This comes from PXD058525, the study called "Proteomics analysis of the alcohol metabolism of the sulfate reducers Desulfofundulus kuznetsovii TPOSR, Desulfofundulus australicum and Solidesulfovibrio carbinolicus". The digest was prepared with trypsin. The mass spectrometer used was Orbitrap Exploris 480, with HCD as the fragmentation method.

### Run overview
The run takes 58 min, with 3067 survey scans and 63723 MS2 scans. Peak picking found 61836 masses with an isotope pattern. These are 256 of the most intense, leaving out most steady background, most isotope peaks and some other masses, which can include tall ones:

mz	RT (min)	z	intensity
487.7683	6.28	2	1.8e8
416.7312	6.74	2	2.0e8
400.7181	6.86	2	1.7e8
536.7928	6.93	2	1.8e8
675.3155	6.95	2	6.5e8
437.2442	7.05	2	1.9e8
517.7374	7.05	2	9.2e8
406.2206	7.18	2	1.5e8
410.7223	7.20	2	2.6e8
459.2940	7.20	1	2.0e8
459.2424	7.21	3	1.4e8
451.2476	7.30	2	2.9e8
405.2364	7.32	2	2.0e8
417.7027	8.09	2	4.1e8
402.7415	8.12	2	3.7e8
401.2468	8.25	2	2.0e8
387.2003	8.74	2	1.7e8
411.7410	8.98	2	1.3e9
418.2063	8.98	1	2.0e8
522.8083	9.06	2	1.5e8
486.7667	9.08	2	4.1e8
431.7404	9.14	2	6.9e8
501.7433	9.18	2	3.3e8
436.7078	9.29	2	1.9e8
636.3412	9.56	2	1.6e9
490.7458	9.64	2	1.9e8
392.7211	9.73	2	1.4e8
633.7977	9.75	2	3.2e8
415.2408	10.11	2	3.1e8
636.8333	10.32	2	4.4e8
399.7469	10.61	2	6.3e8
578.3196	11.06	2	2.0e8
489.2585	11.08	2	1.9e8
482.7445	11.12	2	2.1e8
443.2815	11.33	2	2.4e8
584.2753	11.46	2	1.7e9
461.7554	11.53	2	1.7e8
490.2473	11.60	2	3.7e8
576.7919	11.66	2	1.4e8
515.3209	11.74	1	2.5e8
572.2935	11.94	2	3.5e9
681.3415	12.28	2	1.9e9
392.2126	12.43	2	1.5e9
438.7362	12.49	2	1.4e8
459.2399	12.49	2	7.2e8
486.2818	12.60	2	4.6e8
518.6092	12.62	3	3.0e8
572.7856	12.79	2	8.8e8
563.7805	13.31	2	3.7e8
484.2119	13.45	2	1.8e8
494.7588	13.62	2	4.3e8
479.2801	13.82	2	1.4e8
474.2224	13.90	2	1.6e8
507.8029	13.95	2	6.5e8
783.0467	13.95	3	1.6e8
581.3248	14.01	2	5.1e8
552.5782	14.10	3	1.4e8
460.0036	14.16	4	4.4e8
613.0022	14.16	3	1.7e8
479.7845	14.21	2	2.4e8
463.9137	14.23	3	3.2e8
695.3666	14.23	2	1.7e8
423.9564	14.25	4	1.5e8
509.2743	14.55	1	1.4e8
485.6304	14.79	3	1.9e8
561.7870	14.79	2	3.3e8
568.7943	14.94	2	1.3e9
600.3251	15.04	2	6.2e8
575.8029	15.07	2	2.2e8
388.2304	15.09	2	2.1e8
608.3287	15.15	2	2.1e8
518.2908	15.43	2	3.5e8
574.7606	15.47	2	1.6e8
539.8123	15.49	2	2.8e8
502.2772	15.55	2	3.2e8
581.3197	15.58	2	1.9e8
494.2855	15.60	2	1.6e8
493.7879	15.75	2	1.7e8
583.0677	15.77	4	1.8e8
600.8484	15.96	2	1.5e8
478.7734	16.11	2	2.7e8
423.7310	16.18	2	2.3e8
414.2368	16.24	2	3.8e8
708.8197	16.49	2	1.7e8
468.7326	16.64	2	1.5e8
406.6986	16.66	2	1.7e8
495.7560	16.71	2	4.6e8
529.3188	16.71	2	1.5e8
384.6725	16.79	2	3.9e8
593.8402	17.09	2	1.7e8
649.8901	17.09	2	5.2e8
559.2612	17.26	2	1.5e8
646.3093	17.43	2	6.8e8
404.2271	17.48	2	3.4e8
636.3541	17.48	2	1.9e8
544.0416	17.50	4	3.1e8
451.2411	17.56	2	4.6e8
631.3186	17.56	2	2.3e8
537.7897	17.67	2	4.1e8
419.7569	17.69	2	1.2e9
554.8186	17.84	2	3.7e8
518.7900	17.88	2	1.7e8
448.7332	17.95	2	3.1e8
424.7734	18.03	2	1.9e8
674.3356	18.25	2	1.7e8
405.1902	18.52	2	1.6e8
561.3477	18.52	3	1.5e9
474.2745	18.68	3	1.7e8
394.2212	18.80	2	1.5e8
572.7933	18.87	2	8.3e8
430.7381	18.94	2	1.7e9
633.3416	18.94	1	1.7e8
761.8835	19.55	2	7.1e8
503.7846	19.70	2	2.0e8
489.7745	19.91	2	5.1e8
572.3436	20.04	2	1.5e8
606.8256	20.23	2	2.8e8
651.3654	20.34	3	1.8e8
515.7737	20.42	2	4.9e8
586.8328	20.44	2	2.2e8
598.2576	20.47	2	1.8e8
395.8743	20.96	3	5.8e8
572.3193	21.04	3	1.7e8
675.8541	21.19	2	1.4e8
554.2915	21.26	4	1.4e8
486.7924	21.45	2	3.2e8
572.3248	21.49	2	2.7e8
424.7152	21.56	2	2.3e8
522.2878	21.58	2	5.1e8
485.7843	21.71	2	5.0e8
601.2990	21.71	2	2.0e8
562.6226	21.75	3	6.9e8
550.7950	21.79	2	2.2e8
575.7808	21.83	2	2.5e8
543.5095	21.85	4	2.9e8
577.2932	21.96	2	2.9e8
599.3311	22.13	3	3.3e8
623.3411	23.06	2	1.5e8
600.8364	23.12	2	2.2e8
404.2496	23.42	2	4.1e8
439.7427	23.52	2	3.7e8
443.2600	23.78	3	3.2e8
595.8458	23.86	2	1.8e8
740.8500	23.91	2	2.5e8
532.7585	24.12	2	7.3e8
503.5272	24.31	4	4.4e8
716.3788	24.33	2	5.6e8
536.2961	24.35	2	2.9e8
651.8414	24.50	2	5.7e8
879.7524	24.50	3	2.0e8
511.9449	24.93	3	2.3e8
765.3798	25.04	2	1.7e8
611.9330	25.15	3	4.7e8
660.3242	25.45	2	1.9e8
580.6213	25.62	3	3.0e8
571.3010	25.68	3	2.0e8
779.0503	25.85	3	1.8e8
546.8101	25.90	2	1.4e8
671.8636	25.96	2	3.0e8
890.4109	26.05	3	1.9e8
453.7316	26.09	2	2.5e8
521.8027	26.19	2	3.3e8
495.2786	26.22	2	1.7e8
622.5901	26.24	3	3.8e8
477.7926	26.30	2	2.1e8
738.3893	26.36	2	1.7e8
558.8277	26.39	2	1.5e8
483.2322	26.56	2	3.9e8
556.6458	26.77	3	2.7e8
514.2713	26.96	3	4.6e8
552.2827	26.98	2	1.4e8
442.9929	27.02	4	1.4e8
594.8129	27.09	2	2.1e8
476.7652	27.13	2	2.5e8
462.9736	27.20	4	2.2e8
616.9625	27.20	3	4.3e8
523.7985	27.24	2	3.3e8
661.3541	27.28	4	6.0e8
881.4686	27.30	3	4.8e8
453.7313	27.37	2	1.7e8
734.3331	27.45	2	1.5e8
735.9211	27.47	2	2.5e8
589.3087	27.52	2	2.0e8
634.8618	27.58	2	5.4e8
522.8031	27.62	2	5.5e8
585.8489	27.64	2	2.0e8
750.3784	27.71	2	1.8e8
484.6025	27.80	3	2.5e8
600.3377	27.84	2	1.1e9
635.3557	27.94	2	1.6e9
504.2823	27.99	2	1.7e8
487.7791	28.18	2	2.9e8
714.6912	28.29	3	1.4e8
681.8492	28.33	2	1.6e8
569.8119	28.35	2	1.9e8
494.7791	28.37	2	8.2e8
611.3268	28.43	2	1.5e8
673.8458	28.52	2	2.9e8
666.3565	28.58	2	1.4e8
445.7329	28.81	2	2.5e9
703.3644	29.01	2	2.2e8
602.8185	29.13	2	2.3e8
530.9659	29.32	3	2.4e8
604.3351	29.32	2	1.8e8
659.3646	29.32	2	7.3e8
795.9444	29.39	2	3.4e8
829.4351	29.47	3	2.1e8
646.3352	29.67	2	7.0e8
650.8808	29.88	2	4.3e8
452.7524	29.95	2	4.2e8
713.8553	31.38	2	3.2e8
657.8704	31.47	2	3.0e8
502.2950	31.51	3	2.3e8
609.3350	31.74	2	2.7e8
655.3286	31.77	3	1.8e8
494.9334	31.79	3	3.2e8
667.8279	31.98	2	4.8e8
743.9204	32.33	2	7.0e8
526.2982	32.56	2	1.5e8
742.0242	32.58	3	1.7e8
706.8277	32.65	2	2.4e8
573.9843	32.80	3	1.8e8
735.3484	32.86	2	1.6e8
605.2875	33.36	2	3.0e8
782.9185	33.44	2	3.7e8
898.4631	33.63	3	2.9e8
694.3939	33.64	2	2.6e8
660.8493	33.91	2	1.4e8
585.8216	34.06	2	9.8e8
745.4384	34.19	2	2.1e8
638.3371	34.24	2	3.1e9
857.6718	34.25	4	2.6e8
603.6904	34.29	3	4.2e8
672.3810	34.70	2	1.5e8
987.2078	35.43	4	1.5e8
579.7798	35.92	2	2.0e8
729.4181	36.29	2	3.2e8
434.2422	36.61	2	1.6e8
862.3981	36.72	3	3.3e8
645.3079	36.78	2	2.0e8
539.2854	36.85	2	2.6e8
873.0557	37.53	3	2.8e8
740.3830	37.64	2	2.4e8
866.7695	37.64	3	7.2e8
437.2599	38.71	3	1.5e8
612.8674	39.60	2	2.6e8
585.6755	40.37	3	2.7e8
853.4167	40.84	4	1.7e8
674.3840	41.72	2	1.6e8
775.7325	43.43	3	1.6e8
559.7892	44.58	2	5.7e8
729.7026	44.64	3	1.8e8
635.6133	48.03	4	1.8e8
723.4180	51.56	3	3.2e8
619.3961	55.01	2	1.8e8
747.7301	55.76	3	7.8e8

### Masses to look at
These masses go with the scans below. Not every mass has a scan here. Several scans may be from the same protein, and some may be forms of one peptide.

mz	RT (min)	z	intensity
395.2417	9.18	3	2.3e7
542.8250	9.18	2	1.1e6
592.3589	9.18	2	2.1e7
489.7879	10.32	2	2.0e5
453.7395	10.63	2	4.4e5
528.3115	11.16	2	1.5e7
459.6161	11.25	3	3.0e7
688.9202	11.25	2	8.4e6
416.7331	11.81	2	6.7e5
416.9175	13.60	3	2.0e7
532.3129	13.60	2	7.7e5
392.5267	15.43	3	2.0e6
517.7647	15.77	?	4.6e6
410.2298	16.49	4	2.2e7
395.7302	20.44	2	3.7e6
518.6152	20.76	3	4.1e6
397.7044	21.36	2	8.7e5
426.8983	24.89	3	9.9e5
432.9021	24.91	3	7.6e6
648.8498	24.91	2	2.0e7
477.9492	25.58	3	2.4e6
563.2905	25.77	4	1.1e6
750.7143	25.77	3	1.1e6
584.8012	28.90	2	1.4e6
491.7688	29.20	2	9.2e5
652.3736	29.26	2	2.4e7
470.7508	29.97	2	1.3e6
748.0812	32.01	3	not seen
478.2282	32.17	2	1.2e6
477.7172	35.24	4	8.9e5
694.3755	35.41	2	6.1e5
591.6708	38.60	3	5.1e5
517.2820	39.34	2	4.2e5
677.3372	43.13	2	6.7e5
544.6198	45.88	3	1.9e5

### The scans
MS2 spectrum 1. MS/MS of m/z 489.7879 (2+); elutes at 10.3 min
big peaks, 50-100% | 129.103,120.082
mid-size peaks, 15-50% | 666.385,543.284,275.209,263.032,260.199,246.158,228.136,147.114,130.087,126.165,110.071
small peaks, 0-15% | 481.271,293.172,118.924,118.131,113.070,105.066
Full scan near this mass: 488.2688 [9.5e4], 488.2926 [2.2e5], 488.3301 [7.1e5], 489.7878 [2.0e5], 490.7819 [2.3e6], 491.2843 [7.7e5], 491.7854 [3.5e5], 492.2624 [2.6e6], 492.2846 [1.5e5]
Possible sequences: not identified

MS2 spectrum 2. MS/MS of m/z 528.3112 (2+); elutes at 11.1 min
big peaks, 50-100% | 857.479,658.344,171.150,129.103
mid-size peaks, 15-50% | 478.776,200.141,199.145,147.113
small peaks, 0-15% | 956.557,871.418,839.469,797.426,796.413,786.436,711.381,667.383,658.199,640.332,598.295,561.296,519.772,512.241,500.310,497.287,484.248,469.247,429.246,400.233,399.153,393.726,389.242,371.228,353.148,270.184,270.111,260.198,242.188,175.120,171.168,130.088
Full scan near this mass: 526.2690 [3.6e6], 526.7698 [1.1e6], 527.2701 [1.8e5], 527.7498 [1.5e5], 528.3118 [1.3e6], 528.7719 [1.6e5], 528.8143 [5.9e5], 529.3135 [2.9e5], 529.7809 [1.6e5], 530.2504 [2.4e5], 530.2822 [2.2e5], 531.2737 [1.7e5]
Possible sequences:
#1 VVAKPGDELK (prob. 99%)
Peak annotations:
658.344 y6
129.103 y1-H2O
857.479 y8
171.150 a2
200.141 AK internal
199.145 b2
478.776 y9++
147.113 y1
786.436 y7
260.198 y2
399.153 PGDE internal
640.332 y6-H2O
796.413 b8
512.241 PGDEL internal
956.557 y9
130.088 y1-NH3
429.246 y8++
270.184 b3
389.242 y3
393.726 y7++
561.296 y5
667.383 b7
839.469 y8-H2O
371.228 y3-H2O
270.111 PGD internal
242.188 a3

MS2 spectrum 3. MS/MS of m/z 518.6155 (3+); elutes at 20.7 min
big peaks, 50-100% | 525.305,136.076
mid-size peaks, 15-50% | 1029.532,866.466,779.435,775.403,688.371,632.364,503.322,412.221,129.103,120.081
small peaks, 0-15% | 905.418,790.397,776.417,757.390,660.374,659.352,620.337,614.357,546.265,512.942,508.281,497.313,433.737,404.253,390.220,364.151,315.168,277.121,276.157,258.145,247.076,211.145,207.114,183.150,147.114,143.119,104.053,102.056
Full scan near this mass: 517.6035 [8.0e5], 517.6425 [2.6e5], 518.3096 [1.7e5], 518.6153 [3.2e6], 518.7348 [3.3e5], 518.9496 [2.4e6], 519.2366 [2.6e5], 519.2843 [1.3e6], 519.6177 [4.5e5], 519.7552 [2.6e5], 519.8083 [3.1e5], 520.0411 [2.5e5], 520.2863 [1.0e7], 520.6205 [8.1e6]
Possible sequences:
#1 KGEPLYSFEVKEK (prob. 99%)
Peak annotations:
136.076 immonium Y
525.305 b5
120.081 immonium F
866.466 y7
129.103 y1-H2O
632.364 y5
779.435 y6
503.322 y4
688.371 b6
775.403 b7
1029.532 y8
412.221 b4
404.253 y3
315.168 b3
620.337 y10++
512.942 p-NH3+++
390.220 y6++
433.737 y7++
508.281 b5-NH3
757.390 b7-H2O
614.357 y5-H2O
147.114 y1
276.157 y2
211.145 PL internal
102.056 immonium E
364.151 SFE internal
183.150 PL-CO internal
258.145 y2-H2O
497.313 a5
660.374 a6
277.121 FE internal
Apparently also in the isolation window: MDMLNDAAR [z=2] - b2 247.076, y5 546.265, y6 659.352, y7 790.397, y8 905.418

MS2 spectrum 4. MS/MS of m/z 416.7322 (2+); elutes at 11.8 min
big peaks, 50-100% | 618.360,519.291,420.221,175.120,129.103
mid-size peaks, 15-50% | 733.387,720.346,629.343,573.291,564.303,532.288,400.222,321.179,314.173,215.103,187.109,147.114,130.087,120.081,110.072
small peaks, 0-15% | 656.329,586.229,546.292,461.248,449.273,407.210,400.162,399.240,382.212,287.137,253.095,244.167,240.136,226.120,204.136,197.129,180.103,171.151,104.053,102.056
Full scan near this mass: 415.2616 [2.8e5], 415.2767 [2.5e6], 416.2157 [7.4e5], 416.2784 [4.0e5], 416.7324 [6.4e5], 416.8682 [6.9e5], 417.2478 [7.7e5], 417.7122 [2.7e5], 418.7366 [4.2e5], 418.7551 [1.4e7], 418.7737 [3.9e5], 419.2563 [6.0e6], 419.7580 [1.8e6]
Possible sequences:
#1 VDVVGTSR (prob. 99%)
Peak annotations:
175.120 y1
420.221 y4
519.291 y5
618.360 y6
215.103 b2
733.387 y7
187.109 a2
314.173 b3

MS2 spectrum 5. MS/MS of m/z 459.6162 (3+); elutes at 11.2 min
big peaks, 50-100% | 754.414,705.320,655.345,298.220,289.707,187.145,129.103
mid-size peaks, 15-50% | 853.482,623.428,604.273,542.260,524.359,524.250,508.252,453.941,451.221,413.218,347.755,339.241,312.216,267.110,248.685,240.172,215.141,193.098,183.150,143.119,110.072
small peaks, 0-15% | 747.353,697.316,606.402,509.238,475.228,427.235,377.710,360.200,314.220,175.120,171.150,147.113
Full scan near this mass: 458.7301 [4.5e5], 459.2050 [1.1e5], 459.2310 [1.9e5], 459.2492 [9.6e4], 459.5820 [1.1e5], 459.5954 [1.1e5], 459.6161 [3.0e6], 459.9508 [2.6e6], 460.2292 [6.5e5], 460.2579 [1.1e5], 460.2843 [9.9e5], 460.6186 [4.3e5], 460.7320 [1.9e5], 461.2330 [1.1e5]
Possible sequences:
#1 KGKPIVVLEHEK (prob. 99%)
Peak annotations:
655.345 y5
754.414 y6
129.103 y1-H2O
542.260 y4
623.428 b6
413.218 y3
853.482 y7
453.941 p-NH3+++
524.359 b5
339.241 KPI internal
110.072 immonium H
267.110 EH internal
524.250 y4-H2O
312.216 b6++
314.220 b3
509.238 LEHE internal
147.113 y1
606.402 b6-NH3
377.710 y6++

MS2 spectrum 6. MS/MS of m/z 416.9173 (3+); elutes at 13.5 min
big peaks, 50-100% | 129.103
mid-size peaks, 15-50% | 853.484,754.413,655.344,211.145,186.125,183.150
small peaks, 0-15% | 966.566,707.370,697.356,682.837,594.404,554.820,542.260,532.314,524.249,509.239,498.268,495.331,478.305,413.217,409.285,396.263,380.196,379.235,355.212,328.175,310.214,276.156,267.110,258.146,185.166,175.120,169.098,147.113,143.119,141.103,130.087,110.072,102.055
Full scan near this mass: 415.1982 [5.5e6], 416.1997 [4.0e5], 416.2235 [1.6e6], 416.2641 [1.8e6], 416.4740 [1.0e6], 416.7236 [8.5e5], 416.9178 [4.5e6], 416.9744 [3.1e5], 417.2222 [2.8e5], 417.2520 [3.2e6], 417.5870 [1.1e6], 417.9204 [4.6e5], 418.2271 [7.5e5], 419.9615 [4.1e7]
Relative to scan 5, the neutral mass is about 128.10 Da lighter. Recurring here: that scan's y1, y3, y4, y5, y6 and y7. Moved by the same mass: that scan's b3 to 186.125 (b2 here), b5 to 396.263 (b4 here), b6 to 495.331 (b5 here).
Possible sequences:
#1 GKPIVVLEHEK (prob. 99%)
Peak annotations:
129.103 y1-H2O
183.150 PI-CO internal
853.484 y7
655.344 y5
754.413 y6
211.145 PI internal
186.125 b2
413.217 y3
532.314 y9++
310.214 PIV internal
542.260 y4
495.331 b5
355.212 y9+++
966.566 y8
396.263 b4
267.110 EH internal
169.098 b2-NH3
147.113 y1
110.072 immonium H
524.249 y4-H2O
409.285 PIVV internal
276.156 y2
509.239 LEHE internal
594.404 b6
130.087 y1-NH3
258.146 y2-H2O
380.196 LEH internal
102.055 immonium E
328.175 y5++
379.235 b4-NH3
478.305 b5-NH3

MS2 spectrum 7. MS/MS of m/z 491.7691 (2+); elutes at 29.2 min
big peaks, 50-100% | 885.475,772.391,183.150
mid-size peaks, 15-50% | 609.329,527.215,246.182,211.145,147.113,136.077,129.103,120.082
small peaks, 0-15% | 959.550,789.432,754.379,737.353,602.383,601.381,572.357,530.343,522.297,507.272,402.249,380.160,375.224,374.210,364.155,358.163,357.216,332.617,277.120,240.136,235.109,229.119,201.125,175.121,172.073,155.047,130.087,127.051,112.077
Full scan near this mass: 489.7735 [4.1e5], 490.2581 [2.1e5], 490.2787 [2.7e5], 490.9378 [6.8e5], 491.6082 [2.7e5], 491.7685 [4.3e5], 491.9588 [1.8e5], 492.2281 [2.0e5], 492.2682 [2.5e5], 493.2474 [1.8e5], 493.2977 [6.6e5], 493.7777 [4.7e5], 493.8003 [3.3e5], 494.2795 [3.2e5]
Possible sequences:
#1 PLYSFEVK (prob. 99%)
Peak annotations:
183.150 a2
772.391 y6
885.475 y7
211.145 b2
609.329 y5
129.103 y1-H2O
120.082 immonium F
147.113 y1
246.182 y2
527.215 YSFE internal
136.077 immonium Y
277.120 FE internal
130.087 y1-NH3
522.297 y4
364.155 SFE internal
375.224 y3
737.353 b6
357.216 y3-H2O
201.125 EV-CO internal
374.210 b3
235.109 SF internal
754.379 y6-H2O
229.119 EV internal

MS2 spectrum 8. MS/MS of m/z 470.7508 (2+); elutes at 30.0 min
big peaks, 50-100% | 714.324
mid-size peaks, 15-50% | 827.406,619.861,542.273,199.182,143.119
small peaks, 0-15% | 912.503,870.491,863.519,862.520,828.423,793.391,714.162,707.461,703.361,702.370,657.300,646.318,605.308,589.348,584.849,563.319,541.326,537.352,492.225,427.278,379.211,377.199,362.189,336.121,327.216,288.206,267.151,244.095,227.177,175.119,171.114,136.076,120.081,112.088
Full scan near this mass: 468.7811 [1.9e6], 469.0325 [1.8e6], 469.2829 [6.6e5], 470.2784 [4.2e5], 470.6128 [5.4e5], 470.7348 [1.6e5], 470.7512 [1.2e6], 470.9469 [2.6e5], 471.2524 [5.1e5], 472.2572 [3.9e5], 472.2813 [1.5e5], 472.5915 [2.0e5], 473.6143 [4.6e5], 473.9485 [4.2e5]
Possible sequences:
#1 LLGDYFGR (prob. 99%)
Peak annotations:
714.324 y6
199.182 a2
542.273 y4
827.406 y7
143.119 LG-CO internal
120.081 immonium F
657.300 y5
227.177 b2
175.119 y1
171.114 LG internal
379.211 y3
336.121 GDY internal
136.076 immonium Y
112.088 immonium R-NH3

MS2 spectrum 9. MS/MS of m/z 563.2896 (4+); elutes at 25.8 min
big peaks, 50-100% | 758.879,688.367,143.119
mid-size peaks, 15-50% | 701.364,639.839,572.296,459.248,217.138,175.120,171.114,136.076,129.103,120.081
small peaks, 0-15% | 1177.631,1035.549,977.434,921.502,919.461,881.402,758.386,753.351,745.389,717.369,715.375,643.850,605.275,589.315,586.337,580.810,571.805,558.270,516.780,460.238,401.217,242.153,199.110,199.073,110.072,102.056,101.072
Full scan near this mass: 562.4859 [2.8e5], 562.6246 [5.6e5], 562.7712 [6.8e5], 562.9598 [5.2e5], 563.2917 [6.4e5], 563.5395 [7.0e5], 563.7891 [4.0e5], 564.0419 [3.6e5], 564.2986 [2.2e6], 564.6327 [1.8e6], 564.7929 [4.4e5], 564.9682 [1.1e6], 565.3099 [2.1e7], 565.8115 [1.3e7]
Possible sequences:
#1 TPERDGYSAIQLGFGEKPER (prob. 90%)
Peak annotations:
120.081 immonium F
171.114 a2
572.296 y10-NH3++
136.076 immonium Y
175.120 y1
580.810 y10++
919.461 y8
460.238 y8++
977.434 b9
199.110 b2
401.217 y3
715.375 y6
101.072 immonium Q
516.780 y9++
571.805 y10-H2O++
102.056 immonium E

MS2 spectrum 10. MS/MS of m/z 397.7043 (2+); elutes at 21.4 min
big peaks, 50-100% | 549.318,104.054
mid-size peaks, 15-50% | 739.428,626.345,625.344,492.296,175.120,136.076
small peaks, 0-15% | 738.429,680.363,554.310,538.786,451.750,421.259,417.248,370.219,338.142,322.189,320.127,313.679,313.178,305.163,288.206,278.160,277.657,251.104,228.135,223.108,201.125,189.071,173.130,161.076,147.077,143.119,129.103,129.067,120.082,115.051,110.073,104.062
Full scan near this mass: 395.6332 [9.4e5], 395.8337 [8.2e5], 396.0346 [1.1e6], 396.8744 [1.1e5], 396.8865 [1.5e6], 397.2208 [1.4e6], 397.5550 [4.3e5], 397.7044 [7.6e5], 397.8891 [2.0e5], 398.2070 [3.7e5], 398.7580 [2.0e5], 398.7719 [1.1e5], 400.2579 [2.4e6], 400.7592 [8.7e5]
Possible sequences:
#1 GGMGAVFR (prob. 99%)
Peak annotations:
549.318 y5
104.054 immonium M
492.296 y4
175.120 y1
421.259 y3
120.082 immonium F
680.363 y6
322.189 y2
305.163 y2-NH3
189.071 GM internal
115.051 b2
228.135 GAV internal
129.067 GA internal
161.076 GM-CO internal
Apparently also in the isolation window: LSSYLAHELR [z=3] - b2 201.125, y2 288.206, y3 417.248, y4 554.310, y5 625.344, y6 738.429

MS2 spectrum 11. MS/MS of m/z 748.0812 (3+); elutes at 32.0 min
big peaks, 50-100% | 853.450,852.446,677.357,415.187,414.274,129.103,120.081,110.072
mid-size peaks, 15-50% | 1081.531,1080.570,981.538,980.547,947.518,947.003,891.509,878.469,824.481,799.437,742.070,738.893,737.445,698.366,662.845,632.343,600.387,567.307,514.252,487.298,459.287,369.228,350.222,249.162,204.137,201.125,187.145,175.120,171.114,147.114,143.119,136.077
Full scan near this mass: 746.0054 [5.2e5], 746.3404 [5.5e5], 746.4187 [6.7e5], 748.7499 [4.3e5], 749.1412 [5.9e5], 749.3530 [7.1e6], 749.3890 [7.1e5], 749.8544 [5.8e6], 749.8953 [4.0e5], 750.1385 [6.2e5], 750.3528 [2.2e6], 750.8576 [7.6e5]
Possible sequences:
#1 VLHHGTLLFDADVSHLAGALR (prob. 90%)
Peak annotations:
110.072 immonium H
120.081 immonium F
677.357 y13-H2O++
824.481 y8
487.298 y5
350.222 b3
600.387 y6
878.469 b16++
737.445 y7
947.003 y18++
175.120 y1
369.228 y7++
742.070 p-H2O+++
567.307 b10++
799.437 y15++

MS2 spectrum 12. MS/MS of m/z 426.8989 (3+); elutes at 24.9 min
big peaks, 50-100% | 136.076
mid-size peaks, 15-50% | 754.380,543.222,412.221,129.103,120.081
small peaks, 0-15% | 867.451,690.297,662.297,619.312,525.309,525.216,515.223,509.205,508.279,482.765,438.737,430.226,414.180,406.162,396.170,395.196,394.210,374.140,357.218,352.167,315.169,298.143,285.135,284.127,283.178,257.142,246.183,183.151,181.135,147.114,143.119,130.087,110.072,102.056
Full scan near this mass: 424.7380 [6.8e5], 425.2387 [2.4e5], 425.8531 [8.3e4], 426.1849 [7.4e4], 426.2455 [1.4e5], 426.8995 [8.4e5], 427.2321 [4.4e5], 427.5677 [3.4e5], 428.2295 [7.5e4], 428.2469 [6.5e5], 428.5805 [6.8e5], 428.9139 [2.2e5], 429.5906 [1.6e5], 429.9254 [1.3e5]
Possible sequences:
#1 KGEPLYSFE[Dehydrated]VK (prob. 45%)
#2 KGEPLYS[Dehydrated]FEVK (prob. 45%)
Peak annotations, taking the likeliest candidate:
136.076 immonium Y
754.380 y6
412.221 b4
120.081 immonium F
129.103 y1-H2O
315.169 b3
395.196 b4-NH3
147.114 y1
246.183 y2
482.765 y8++
525.309 b5
298.143 b3-NH3
130.087 y1-NH3
394.210 b4-H2O
509.205 YSFE[Dehydrated] internal
284.127 GEP internal
357.218 y3
102.056 immonium E
508.279 b5-NH3

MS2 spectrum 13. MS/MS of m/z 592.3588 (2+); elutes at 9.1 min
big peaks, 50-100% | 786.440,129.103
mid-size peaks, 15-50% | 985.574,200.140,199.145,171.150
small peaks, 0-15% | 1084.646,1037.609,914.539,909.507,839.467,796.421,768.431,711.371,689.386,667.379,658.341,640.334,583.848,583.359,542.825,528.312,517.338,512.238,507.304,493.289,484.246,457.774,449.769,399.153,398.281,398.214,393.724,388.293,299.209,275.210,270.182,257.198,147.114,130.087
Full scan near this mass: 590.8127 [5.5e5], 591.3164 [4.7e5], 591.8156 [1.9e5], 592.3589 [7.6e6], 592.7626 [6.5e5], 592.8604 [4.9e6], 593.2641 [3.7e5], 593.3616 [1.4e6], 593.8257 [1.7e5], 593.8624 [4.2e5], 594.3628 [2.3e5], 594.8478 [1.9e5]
Against scan 2, this peptide measures about 128.10 Da heavier. Recurring here: scan 2's b2, b3, b7, b8 and y1. Shifted by that mass: scan 2's y2 to 388.293 (y3 here), y3 to 517.338 (y4 here), y5 to 689.386 (y6 here), y6 to 786.440 (y7 here), y7 to 914.539 (y8 here).
Possible sequences:
#1 VVAKPGDELKK (prob. 99%)
Peak annotations:
786.440 y7
129.103 y1-H2O
200.140 AK internal
985.574 y9
171.150 a2
199.145 b2
640.334 PGDELK internal
542.825 y10++
493.289 y9++
914.539 y8
147.114 y1
457.774 y8++
270.182 b3
512.238 PGDEL internal
275.210 y2
768.431 y7-H2O
909.507 b9
1037.609 b10
393.724 y7++
517.338 y4
667.379 b7
388.293 y3
130.087 y1-NH3
399.153 PGDE internal
583.848 p-NH3++
796.421 b8
583.359 p-H2O++
689.386 y6
1084.646 y10
299.209 VAK internal
398.281 b4
257.198 y2-H2O

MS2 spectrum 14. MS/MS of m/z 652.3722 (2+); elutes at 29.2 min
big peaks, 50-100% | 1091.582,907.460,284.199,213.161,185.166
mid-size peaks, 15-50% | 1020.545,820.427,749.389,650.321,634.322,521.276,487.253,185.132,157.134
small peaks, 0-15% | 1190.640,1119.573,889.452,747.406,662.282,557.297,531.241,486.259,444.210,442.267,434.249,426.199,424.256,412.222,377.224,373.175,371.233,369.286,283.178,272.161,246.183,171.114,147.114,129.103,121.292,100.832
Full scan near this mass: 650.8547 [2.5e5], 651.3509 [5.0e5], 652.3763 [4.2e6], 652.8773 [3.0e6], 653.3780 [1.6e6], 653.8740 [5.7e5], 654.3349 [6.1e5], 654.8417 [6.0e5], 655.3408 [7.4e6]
Possible sequences:
#1 IVAISAVESGMVK (prob. 99%)
Peak annotations:
907.460 y9
1091.582 y11
185.166 a2
213.161 b2
284.199 b3
1020.545 y10
820.427 y8
749.389 y7
650.321 y6
521.276 y5
1190.640 y12
129.103 y1-H2O
434.249 y4
272.161 AIS internal
147.114 y1
171.114 VA internal
246.183 y2
371.233 VAIS internal
377.224 y3
889.452 y9-H2O
373.175 VESG internal

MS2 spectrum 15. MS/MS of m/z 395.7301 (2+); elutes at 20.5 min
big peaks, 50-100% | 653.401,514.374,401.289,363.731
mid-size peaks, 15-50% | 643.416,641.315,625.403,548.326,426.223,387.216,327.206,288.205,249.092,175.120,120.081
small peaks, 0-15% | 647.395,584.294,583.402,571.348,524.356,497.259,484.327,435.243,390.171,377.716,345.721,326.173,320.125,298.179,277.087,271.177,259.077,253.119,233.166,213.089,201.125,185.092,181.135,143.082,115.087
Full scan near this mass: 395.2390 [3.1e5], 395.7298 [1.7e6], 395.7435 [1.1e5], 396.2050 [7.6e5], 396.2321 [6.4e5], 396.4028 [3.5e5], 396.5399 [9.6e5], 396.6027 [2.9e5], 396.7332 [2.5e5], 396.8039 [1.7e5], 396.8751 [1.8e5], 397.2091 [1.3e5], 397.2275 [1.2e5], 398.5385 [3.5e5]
Possible sequences: none found

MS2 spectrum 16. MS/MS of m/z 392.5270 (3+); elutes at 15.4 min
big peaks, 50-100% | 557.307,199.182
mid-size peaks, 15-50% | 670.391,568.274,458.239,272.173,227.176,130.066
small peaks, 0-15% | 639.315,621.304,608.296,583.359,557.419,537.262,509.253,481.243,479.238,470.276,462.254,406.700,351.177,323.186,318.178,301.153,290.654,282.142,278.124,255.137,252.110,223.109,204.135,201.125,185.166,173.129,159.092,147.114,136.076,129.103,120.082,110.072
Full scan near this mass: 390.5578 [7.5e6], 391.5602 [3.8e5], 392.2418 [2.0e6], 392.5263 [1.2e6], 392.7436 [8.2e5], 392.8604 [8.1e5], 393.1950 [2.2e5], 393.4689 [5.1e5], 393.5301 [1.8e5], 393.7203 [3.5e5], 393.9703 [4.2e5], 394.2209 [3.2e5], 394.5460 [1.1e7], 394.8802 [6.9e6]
Possible sequences:
#1 GGHVWASYNGK (prob. 99%)
Peak annotations:
568.274 y5
318.178 y3
129.103 y1-H2O
481.243 y4
252.110 b3
136.076 immonium Y
159.092 immonium W
204.135 y2
351.177 b4
537.262 b5
608.296 b6
110.072 immonium H
639.315 y6
301.153 y3-NH3
147.114 y1
621.304 y6-H2O
323.186 a4

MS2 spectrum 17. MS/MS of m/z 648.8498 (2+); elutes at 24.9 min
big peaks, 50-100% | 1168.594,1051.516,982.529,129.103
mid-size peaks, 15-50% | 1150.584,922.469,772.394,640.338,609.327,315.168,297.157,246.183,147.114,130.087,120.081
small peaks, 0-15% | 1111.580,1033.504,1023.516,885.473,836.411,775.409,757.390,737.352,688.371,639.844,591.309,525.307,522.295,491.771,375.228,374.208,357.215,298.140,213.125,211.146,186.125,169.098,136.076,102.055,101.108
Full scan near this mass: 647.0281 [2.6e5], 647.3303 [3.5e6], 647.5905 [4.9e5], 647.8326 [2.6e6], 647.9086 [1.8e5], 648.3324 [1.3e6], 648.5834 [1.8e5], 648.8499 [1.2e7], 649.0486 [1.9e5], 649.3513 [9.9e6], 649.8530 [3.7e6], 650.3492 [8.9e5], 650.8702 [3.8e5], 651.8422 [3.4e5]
Relative to scan 3, this peptide measures about 257.14 Da lighter. Shared peaks include scan 3's b3, b5, b6, b7 and y1. Shifted by that mass: that scan's y4 to 246.183 (y2 here), y5 to 375.228 (y3 here), y6 to 522.295 (y4 here), y7 to 609.327 (y5 here), y8 to 772.394 (y6 here).
Possible sequences:
#1 KGEPLYSFEVK (prob. 99%)
Peak annotations:
982.529 y8
129.103 y1-H2O
1051.516 b9
1168.594 y10
246.183 y2
315.168 b3
147.114 y1
609.327 y5
772.394 y6
1150.584 b10
640.338 p-NH3++
130.087 y1-NH3
120.081 immonium F
922.469 b8
297.157 b3-H2O
737.352 PLYSFE internal
688.371 b6
298.140 b3-NH3
1111.580 y9
775.409 b7
522.295 y4
102.055 immonium E
885.473 y7
357.215 y3-H2O
525.307 b5
491.771 y8++
101.108 a1
186.125 b2
639.844 p-H2O++
1033.504 b9-H2O
757.390 b7-H2O
169.098 b2-NH3
1023.516 a9
375.228 y3
374.208 PLY internal
136.076 immonium Y
211.146 PL internal

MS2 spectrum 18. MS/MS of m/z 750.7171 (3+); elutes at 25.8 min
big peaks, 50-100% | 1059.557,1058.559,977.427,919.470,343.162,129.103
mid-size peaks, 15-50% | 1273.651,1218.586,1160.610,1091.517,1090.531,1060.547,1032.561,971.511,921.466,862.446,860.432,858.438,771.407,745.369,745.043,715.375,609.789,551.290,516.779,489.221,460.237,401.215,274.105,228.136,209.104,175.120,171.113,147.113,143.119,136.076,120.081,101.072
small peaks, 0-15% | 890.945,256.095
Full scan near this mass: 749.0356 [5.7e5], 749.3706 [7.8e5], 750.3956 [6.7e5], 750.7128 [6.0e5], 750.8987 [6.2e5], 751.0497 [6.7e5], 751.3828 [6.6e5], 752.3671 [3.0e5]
Same neutral mass as scan 9, at another charge and at about the same time. Shared peaks include that scan's b9, y1, y3, y6, y8, y8++ and y9++.
Possible sequences:
#1 TPERDGYSAIQLGFGEKPER (prob. 90%)
Peak annotations:
919.470 y8
977.427 b9
1032.561 y9
715.375 y6
1090.531 b10
862.446 y7
609.789 b11++
1218.586 b11
175.120 y1
1160.610 y10
489.221 b9++
460.237 y8++
171.113 a2
101.072 immonium Q
516.779 y9++
136.076 immonium Y
401.215 y3
120.081 immonium F
745.043 p-NH3+++

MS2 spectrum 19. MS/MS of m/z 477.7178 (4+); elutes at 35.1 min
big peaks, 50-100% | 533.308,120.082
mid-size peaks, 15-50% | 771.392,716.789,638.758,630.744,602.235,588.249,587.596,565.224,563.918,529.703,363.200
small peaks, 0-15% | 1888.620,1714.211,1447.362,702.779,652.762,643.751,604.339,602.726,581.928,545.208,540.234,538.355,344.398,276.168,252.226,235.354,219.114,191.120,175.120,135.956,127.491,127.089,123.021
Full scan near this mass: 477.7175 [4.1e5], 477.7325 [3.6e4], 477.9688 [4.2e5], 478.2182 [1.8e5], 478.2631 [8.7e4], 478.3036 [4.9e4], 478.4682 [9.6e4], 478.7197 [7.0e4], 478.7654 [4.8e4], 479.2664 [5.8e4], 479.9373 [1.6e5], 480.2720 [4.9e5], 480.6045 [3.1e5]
Possible sequences: no reliable match

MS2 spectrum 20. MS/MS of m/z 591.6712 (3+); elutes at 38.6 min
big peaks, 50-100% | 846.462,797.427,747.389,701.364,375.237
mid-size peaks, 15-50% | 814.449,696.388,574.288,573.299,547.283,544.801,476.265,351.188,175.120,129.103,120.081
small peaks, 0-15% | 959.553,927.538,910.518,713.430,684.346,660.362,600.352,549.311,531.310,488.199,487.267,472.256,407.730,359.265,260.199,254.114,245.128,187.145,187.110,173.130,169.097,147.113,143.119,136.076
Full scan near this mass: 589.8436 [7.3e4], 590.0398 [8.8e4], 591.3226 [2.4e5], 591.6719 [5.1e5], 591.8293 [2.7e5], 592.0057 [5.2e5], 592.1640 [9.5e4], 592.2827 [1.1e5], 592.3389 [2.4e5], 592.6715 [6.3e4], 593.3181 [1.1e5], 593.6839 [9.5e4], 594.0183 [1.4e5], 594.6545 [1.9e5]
Possible sequences:
#1 DVKPFNLLVSEGDVLK (prob. 99%)
Peak annotations:
747.389 y7
846.462 y8
797.427 b7-NH3
701.364 b6
814.449 b7
129.103 y1-H2O
351.188 b6++
120.081 immonium F
187.110 a2
927.538 b8
660.362 y6
407.730 b7++
531.310 y5
910.518 b8-NH3
472.256 PFNL internal
260.199 y2
245.128 PF internal
959.553 y9
147.113 y1
487.267 KPFN internal
684.346 b6-NH3
359.265 y3

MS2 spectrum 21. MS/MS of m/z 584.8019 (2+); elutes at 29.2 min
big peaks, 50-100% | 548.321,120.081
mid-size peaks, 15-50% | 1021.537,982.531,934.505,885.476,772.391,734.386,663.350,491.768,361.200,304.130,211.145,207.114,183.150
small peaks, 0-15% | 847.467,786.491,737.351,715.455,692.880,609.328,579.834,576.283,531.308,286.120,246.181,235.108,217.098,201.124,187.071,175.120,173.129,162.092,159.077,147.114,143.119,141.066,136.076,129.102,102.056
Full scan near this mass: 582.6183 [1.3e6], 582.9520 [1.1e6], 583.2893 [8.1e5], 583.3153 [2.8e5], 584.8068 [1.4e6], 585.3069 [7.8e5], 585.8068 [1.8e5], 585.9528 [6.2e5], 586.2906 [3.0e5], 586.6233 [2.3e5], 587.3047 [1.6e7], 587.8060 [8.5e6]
Relative to scan 17, the neutral mass is about 128.10 Da lighter. Recurring here: that scan's y1, y2, y5, y6, y7, y8 and y8++. Shifted by that mass: that scan's b3 to 187.071 (b2 here).
Possible sequences:
#1 GEPLYSFEVK (prob. 95%)
Peak annotations:
120.081 immonium F
772.391 y6
491.768 y8++
885.476 y7
982.531 y8
159.077 a2
609.328 y5
576.283 p-NH3++
187.071 b2
246.181 y2
129.102 y1-H2O
147.114 y1
737.351 PLYSFE internal
102.056 immonium E
136.076 immonium Y

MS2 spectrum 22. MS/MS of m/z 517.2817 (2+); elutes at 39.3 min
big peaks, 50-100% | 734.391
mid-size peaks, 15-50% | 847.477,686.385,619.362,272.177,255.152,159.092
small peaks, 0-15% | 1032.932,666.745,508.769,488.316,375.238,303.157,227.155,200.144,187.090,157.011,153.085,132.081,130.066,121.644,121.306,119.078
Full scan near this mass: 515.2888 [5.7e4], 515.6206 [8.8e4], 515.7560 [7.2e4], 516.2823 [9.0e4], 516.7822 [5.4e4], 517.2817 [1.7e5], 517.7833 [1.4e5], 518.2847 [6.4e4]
Possible sequences:
#1 WLDMLLSR (prob. 99%)
Peak annotations:
734.391 y6
272.177 a2
847.477 y7
159.092 immonium W
619.362 y5
488.316 y4
508.769 p-NH3++
375.238 y3

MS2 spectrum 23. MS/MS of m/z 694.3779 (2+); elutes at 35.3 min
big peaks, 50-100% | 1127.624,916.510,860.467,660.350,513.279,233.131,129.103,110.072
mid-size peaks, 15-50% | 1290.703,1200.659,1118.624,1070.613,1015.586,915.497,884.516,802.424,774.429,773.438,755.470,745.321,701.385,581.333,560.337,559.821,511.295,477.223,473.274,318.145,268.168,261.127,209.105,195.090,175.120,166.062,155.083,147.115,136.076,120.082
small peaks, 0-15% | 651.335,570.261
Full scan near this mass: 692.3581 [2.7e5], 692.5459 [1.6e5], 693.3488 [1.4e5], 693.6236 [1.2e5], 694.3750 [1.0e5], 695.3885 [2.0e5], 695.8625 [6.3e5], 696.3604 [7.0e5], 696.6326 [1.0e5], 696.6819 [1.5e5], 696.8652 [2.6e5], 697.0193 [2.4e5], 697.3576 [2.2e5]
Possible sequences:
#1 PYGPLSIFPPGSR (prob. 99%)
Peak annotations:
1127.624 y11
513.279 y5
860.467 y8
660.350 y6
233.131 a2
773.438 y7
175.120 y1
120.082 immonium F
261.127 b2
318.145 b3
1070.613 y10
155.083 GP internal
268.168 GPL internal
136.076 immonium Y
1290.703 y12

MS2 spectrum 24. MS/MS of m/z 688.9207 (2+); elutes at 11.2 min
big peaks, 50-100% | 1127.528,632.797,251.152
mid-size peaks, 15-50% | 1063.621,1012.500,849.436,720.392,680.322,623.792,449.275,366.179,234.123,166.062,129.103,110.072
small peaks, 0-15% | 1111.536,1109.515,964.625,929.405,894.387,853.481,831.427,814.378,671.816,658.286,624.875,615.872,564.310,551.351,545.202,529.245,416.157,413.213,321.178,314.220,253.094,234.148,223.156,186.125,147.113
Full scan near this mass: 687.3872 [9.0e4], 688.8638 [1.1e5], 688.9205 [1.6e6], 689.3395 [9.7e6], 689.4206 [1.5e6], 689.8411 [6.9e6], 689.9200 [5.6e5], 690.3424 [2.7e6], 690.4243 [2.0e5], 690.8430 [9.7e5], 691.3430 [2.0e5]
The same neutral mass as scan 5, at another charge and at about the same time. Shared peaks include scan 5's b3, y1, y3 and y7.
Possible sequences:
#1 KGKPIVVLEHEK (prob. 90%)
Peak annotations:
1063.621 y9
129.103 y1-H2O
110.072 immonium H
314.220 b3
615.872 b11++
413.213 y3
624.875 y11++
147.113 y1
853.481 y7
186.125 b2
551.351 b10++
964.625 b9

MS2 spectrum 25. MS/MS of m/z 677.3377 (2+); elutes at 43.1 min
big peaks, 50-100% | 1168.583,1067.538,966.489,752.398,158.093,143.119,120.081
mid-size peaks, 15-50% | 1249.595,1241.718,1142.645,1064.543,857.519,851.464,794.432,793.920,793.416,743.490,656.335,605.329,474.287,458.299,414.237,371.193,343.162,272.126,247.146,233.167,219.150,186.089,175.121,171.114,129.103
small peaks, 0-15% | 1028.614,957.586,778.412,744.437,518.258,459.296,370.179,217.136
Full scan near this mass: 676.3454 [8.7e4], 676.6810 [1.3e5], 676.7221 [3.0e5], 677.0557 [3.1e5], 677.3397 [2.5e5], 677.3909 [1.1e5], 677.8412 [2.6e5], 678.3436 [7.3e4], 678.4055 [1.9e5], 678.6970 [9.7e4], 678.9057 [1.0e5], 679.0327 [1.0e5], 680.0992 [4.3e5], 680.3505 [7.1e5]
Possible sequences:
#1 NATTDVFMLWR (prob. 99%)
Peak annotations:
1067.538 y8
752.398 y5
1168.583 y9
120.081 immonium F
158.093 a2
966.489 y7
851.464 y6
247.146 VF internal
186.089 b2
605.329 y4
175.121 y1
219.150 VF-CO internal
474.287 y3
370.179 b4-H2O
Apparently also in the isolation window: AVDGVVFVVDAVDGVKPLTK [z=3] - b2 171.114, b4 343.162, y4 458.299, y8 857.519, y11 1142.645, y12 1241.718

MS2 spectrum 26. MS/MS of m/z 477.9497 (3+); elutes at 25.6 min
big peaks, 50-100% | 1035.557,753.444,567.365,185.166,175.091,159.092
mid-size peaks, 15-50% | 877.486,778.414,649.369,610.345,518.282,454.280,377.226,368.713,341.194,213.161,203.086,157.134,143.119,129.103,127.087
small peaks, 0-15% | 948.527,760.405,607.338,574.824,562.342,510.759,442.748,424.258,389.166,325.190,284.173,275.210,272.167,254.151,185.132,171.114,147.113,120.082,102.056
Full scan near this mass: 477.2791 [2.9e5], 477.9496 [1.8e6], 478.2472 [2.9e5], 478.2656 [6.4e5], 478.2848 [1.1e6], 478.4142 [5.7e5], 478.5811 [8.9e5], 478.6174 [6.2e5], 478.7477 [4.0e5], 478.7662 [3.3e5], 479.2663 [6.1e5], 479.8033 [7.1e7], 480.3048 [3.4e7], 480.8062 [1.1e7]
Against scan 14, the neutral mass is about 128.10 Da heavier. Recurring here: that scan's b2 and y1. Shifted by that mass: that scan's y4 to 562.342 (y5 here), y5 to 649.369 (y6 here), y6 to 778.414 (y7 here), y7 to 877.486 (y8 here), y8 to 948.527 (y9 here).
Possible sequences:
#1 IVAISAVESGMVKK (prob. 99%)
Peak annotations:
185.166 a2
1035.557 y10
778.414 y7
649.369 y6
518.282 y10++
877.486 y8
213.161 b2
610.345 y12++
129.103 y1-H2O
948.527 y9
325.190 y6++
574.824 y11++
562.342 y5
147.113 y1
275.210 y2
760.405 y7-H2O
102.056 immonium E
Apparently also in the isolation window: AMWLIGHK [z=2] - b2 203.086, y2 284.173, y3 341.194, b3 389.166, y4 454.280, y5 567.365, y6 753.444

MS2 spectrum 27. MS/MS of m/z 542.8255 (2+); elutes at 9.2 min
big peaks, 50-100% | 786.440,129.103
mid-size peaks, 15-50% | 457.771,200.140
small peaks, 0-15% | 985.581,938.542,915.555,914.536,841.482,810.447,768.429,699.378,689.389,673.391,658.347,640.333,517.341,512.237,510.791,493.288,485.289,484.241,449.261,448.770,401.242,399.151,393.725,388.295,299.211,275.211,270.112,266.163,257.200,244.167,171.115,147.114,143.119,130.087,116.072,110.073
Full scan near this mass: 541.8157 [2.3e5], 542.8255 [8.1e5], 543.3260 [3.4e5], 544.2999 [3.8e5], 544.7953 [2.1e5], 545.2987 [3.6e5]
Compared with scan 13, this peptide measures about 99.07 Da lighter. The two peak together, so the shorter may have broken off the longer in the ion source. The peaks in common include that scan's y4, y6, y7, y7++, y8, y8++, y9 and y9++. Shifted by that mass: scan 13's b3 to 171.115 (b2 here), b4 to 299.211 (b3 here), b9 to 810.447 (b8 here), b10 to 938.542 (b9 here).
Possible sequences:
#1 VAKPGDELKK (prob. 99%)
Peak annotations:
129.103 y1-H2O
786.440 y7
200.140 AK internal
457.771 y8++
640.333 PGDELK internal
768.429 y7-H2O
147.114 y1
914.536 y8
512.237 PGDEL internal
143.119 a2
393.725 y7++
493.288 y9++
171.115 b2
130.087 y1-NH3
985.581 y9
689.389 y6
517.341 y4
275.211 y2
938.542 b9
810.447 b8
388.295 y3
449.261 y8-NH3++
270.112 PGD internal
299.211 b3
448.770 y8-H2O++
257.200 y2-H2O

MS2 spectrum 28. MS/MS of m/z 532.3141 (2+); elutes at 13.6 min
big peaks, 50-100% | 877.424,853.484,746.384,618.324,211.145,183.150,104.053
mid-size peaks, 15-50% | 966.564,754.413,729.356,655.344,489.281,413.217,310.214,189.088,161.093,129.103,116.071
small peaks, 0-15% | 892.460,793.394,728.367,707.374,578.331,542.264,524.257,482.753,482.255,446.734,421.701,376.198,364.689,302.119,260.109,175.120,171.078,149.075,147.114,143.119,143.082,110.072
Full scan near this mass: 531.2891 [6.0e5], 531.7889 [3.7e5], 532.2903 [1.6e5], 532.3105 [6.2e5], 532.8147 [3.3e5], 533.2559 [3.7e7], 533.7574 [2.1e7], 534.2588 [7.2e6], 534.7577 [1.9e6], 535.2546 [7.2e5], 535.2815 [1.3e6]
Compared with scan 6, this peptide measures about 185.12 Da lighter. Shared peaks include scan 6's y1, y3, y4, y5, y6, y7 and y8. Shifted by that mass: scan 6's b4 to 211.145 (b2 here), b5 to 310.214 (b3 here).
Possible sequences:
#1 PIVVLEHEK (prob. 99%)
Peak annotations:
853.484 y7
183.150 a2
211.145 b2
754.413 y6
655.344 y5
966.564 y8
129.103 y1-H2O
413.217 y3
310.214 b3
542.264 y4
110.072 immonium H
147.114 y1

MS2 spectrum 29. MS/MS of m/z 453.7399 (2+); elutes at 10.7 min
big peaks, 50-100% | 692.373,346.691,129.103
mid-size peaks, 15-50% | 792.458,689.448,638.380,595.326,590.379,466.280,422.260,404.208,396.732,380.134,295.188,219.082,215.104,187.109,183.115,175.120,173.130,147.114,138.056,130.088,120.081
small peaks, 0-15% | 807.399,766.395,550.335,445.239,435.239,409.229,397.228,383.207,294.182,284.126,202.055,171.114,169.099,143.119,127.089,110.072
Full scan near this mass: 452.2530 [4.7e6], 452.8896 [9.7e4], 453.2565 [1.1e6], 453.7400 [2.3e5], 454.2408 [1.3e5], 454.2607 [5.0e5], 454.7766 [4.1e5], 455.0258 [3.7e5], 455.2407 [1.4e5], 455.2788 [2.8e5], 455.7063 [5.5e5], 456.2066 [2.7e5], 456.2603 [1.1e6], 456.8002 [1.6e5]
Possible sequences:
#1 VDPEKYR (prob. 90%)
Peak annotations:
346.691 y5++
692.373 y5
175.120 y1
466.280 y3
404.208 y6++
187.109 a2
215.104 b2
595.326 y4
807.399 y6

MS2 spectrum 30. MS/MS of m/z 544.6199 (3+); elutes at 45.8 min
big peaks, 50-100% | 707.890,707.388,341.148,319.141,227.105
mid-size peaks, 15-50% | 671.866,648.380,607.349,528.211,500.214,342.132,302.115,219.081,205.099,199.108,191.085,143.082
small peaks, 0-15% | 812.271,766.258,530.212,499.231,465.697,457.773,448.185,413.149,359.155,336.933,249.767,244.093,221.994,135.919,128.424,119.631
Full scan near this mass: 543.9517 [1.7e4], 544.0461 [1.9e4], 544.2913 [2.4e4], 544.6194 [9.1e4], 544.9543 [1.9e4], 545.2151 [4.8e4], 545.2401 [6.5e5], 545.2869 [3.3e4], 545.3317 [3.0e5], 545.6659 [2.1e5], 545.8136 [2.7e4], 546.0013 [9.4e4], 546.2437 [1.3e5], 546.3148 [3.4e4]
Possible sequences:
#1 SMAEALDAALAAWRR (prob. 90%)
Peak annotations:
707.890 y13++ isotope
707.388 y13++
671.866 y12++
191.085 a2
219.081 b2
607.349 y11++
457.773 y8++

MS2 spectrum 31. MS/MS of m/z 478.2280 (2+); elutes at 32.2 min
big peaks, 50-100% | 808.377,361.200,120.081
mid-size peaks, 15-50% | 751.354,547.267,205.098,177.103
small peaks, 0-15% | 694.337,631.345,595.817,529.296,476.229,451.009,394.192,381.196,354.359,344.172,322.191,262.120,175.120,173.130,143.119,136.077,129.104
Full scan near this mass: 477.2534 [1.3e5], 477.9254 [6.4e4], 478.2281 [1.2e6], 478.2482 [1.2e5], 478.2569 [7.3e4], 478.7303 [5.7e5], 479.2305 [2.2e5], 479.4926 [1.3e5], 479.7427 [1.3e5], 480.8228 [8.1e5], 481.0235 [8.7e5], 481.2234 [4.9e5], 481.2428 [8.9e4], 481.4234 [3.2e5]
Possible sequences:
#1 FGGFADWR (prob. 99%)
Peak annotations:
120.081 immonium F
808.377 y7
361.200 y2
751.354 y6
205.098 b2
547.267 y4
177.103 a2
262.120 b3
694.337 y5
175.120 y1
476.229 y3
344.172 y2-NH3

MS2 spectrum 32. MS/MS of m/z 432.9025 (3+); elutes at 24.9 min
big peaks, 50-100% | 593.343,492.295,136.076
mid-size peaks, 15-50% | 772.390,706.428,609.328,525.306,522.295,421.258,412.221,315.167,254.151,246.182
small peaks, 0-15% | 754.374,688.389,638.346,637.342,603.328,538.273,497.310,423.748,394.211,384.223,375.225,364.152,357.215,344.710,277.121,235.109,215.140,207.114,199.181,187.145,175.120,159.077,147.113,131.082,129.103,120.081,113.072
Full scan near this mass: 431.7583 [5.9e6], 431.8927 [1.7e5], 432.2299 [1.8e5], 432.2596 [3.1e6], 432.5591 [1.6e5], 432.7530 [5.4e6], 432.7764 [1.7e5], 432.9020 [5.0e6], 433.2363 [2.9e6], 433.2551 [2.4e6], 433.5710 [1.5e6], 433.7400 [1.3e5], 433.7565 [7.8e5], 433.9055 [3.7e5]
Same neutral mass as scan 17, in a different charge state and at about the same time. Recurring here: scan 17's b3, b5, y1, y2, y3, y4, y5 and y6.
Possible sequences:
#1 KGEPLYSFEVK (prob. 99%)
Peak annotations:
136.076 immonium Y
525.306 b5
609.328 y5
412.221 b4
315.167 b3
246.182 y2
772.390 y6
254.151 b5-H2O++
522.295 y4
129.103 y1-H2O
364.152 SFE internal
120.081 immonium F
235.109 SF internal
147.113 y1
207.114 SF-CO internal
497.310 a5
375.225 y3
357.215 y3-H2O
754.374 y6-H2O
277.121 FE internal
394.211 b4-H2O
384.223 a4
Apparently also in the isolation window: GTLTAFVR [z=2] - b2 159.077, y1 175.120, y3 421.258, y4 492.295, y5 593.343, y6 706.428

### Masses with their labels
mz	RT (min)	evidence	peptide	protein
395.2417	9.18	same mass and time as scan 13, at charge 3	VVAKPGDELKK	Membrane fusion protein biotin-lipoyl like domain-containing protein (A0A4P6HI28)
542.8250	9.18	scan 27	VAKPGDELKK	Membrane fusion protein biotin-lipoyl like domain-containing protein (A0A4P6HI28)
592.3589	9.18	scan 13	VVAKPGDELKK	Membrane fusion protein biotin-lipoyl like domain-containing protein (A0A4P6HI28)
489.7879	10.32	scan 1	unknown	-
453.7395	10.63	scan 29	VDPEKYR	lipoate--protein ligase (A0A4P6HYU1)
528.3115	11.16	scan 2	VVAKPGDELK	Membrane fusion protein biotin-lipoyl like domain-containing protein (A0A4P6HI28)
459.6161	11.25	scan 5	KGKPIVVLEHEK	Membrane fusion protein biotin-lipoyl like domain-containing protein (A0A4P6HI28)
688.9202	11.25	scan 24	KGKPIVVLEHEK	Membrane fusion protein biotin-lipoyl like domain-containing protein (A0A4P6HI28)
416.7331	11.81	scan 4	VDVVGTSR	rplC
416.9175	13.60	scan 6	GKPIVVLEHEK	Membrane fusion protein biotin-lipoyl like domain-containing protein (A0A4P6HI28)
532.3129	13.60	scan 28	PIVVLEHEK	Membrane fusion protein biotin-lipoyl like domain-containing protein (A0A4P6HI28)
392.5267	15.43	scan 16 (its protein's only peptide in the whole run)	GGHVWASYNGK	mRNA interferase (A0A4V0YRG0) (rests on one peptide)
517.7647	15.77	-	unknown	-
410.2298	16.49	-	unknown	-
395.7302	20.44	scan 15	unknown	-
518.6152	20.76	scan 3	KGEPLYSFEVKEK	Membrane fusion protein biotin-lipoyl like domain-containing protein (A0A4P6HI28)
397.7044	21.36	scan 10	GGMGAVFR	Serine/threonine protein kinase (A0A4P6HGN6)
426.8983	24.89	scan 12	KGEPLYSFE[Dehydrated]VK (site uncertain)	Membrane fusion protein biotin-lipoyl like domain-containing protein (A0A4P6HI28)
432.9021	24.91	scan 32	KGEPLYSFEVK	Membrane fusion protein biotin-lipoyl like domain-containing protein (A0A4P6HI28)
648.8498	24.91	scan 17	KGEPLYSFEVK	Membrane fusion protein biotin-lipoyl like domain-containing protein (A0A4P6HI28)
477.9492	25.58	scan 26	IVAISAVESGMVKK	Membrane fusion protein biotin-lipoyl like domain-containing protein (A0A4P6HI28)
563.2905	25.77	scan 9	TPERDGYSAIQLGFGEKPER	rplC
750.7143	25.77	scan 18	TPERDGYSAIQLGFGEKPER	rplC
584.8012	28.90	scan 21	GEPLYSFEVK	Membrane fusion protein biotin-lipoyl like domain-containing protein (A0A4P6HI28)
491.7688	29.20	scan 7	PLYSFEVK	Membrane fusion protein biotin-lipoyl like domain-containing protein (A0A4P6HI28)
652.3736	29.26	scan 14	IVAISAVESGMVK	Membrane fusion protein biotin-lipoyl like domain-containing protein (A0A4P6HI28)
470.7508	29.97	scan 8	LLGDYFGR	lipoate--protein ligase (A0A4P6HYU1)
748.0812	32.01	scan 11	VLHHGTLLFDADVSHLAGALR	lipoate--protein ligase (A0A4P6HYU1)
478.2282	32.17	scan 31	FGGFADWR	Serine/threonine protein kinase (A0A4P6HGN6)
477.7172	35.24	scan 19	unknown	-
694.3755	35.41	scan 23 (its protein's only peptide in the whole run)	PYGPLSIFPPGSR	Ferrous iron transport protein A (A0A4V0YQS8) (rests on one peptide)
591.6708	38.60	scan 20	DVKPFNLLVSEGDVLK	Serine/threonine protein kinase (A0A4P6HGN6)
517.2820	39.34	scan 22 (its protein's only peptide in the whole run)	WLDMLLSR	Type II secretion protein F (A0A4P6HHM7) (rests on one peptide)
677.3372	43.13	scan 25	NATTDVFMLWR	lipoate--protein ligase (A0A4P6HYU1)
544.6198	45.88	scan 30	SMAEALDAALAAWRR	Serine/threonine protein kinase (A0A4P6HGN6)

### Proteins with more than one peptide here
- Scans 2, 3, 5, 6, 7, 12, 13, 14, 17, 21, 24, 26, 27, 28 and 32: 12 peptides of Membrane fusion protein biotin-lipoyl like domain-containing protein (C3Y92_05345, A0A4P6HI28, Solidesulfovibrio carbinolicus). These scans cover residues 56-81 and 108-129 of its 133 residues.
- Scans 4, 9 and 18: 2 peptides of Large ribosomal subunit protein uL3 (rplC, A0A1M4YXK9, Desulfofundulus australicus). These scans cover residues 40-59 and 108-115 of its 209 residues.
- Scans 8, 11, 25 and 29: 4 peptides of lipoate--protein ligase (C3Y92_04435, A0A4P6HYU1, Solidesulfovibrio carbinolicus). These scans cover residues 24-34, 139-166 and 270-277 of its 323 residues.
- Scans 10, 20, 30 and 31: 4 peptides of Serine/threonine protein kinase (C3Y92_02900, A0A4P6HGN6, Solidesulfovibrio carbinolicus). These scans cover residues 16-23, 141-156, 256-270 and 370-377 of its 448 residues.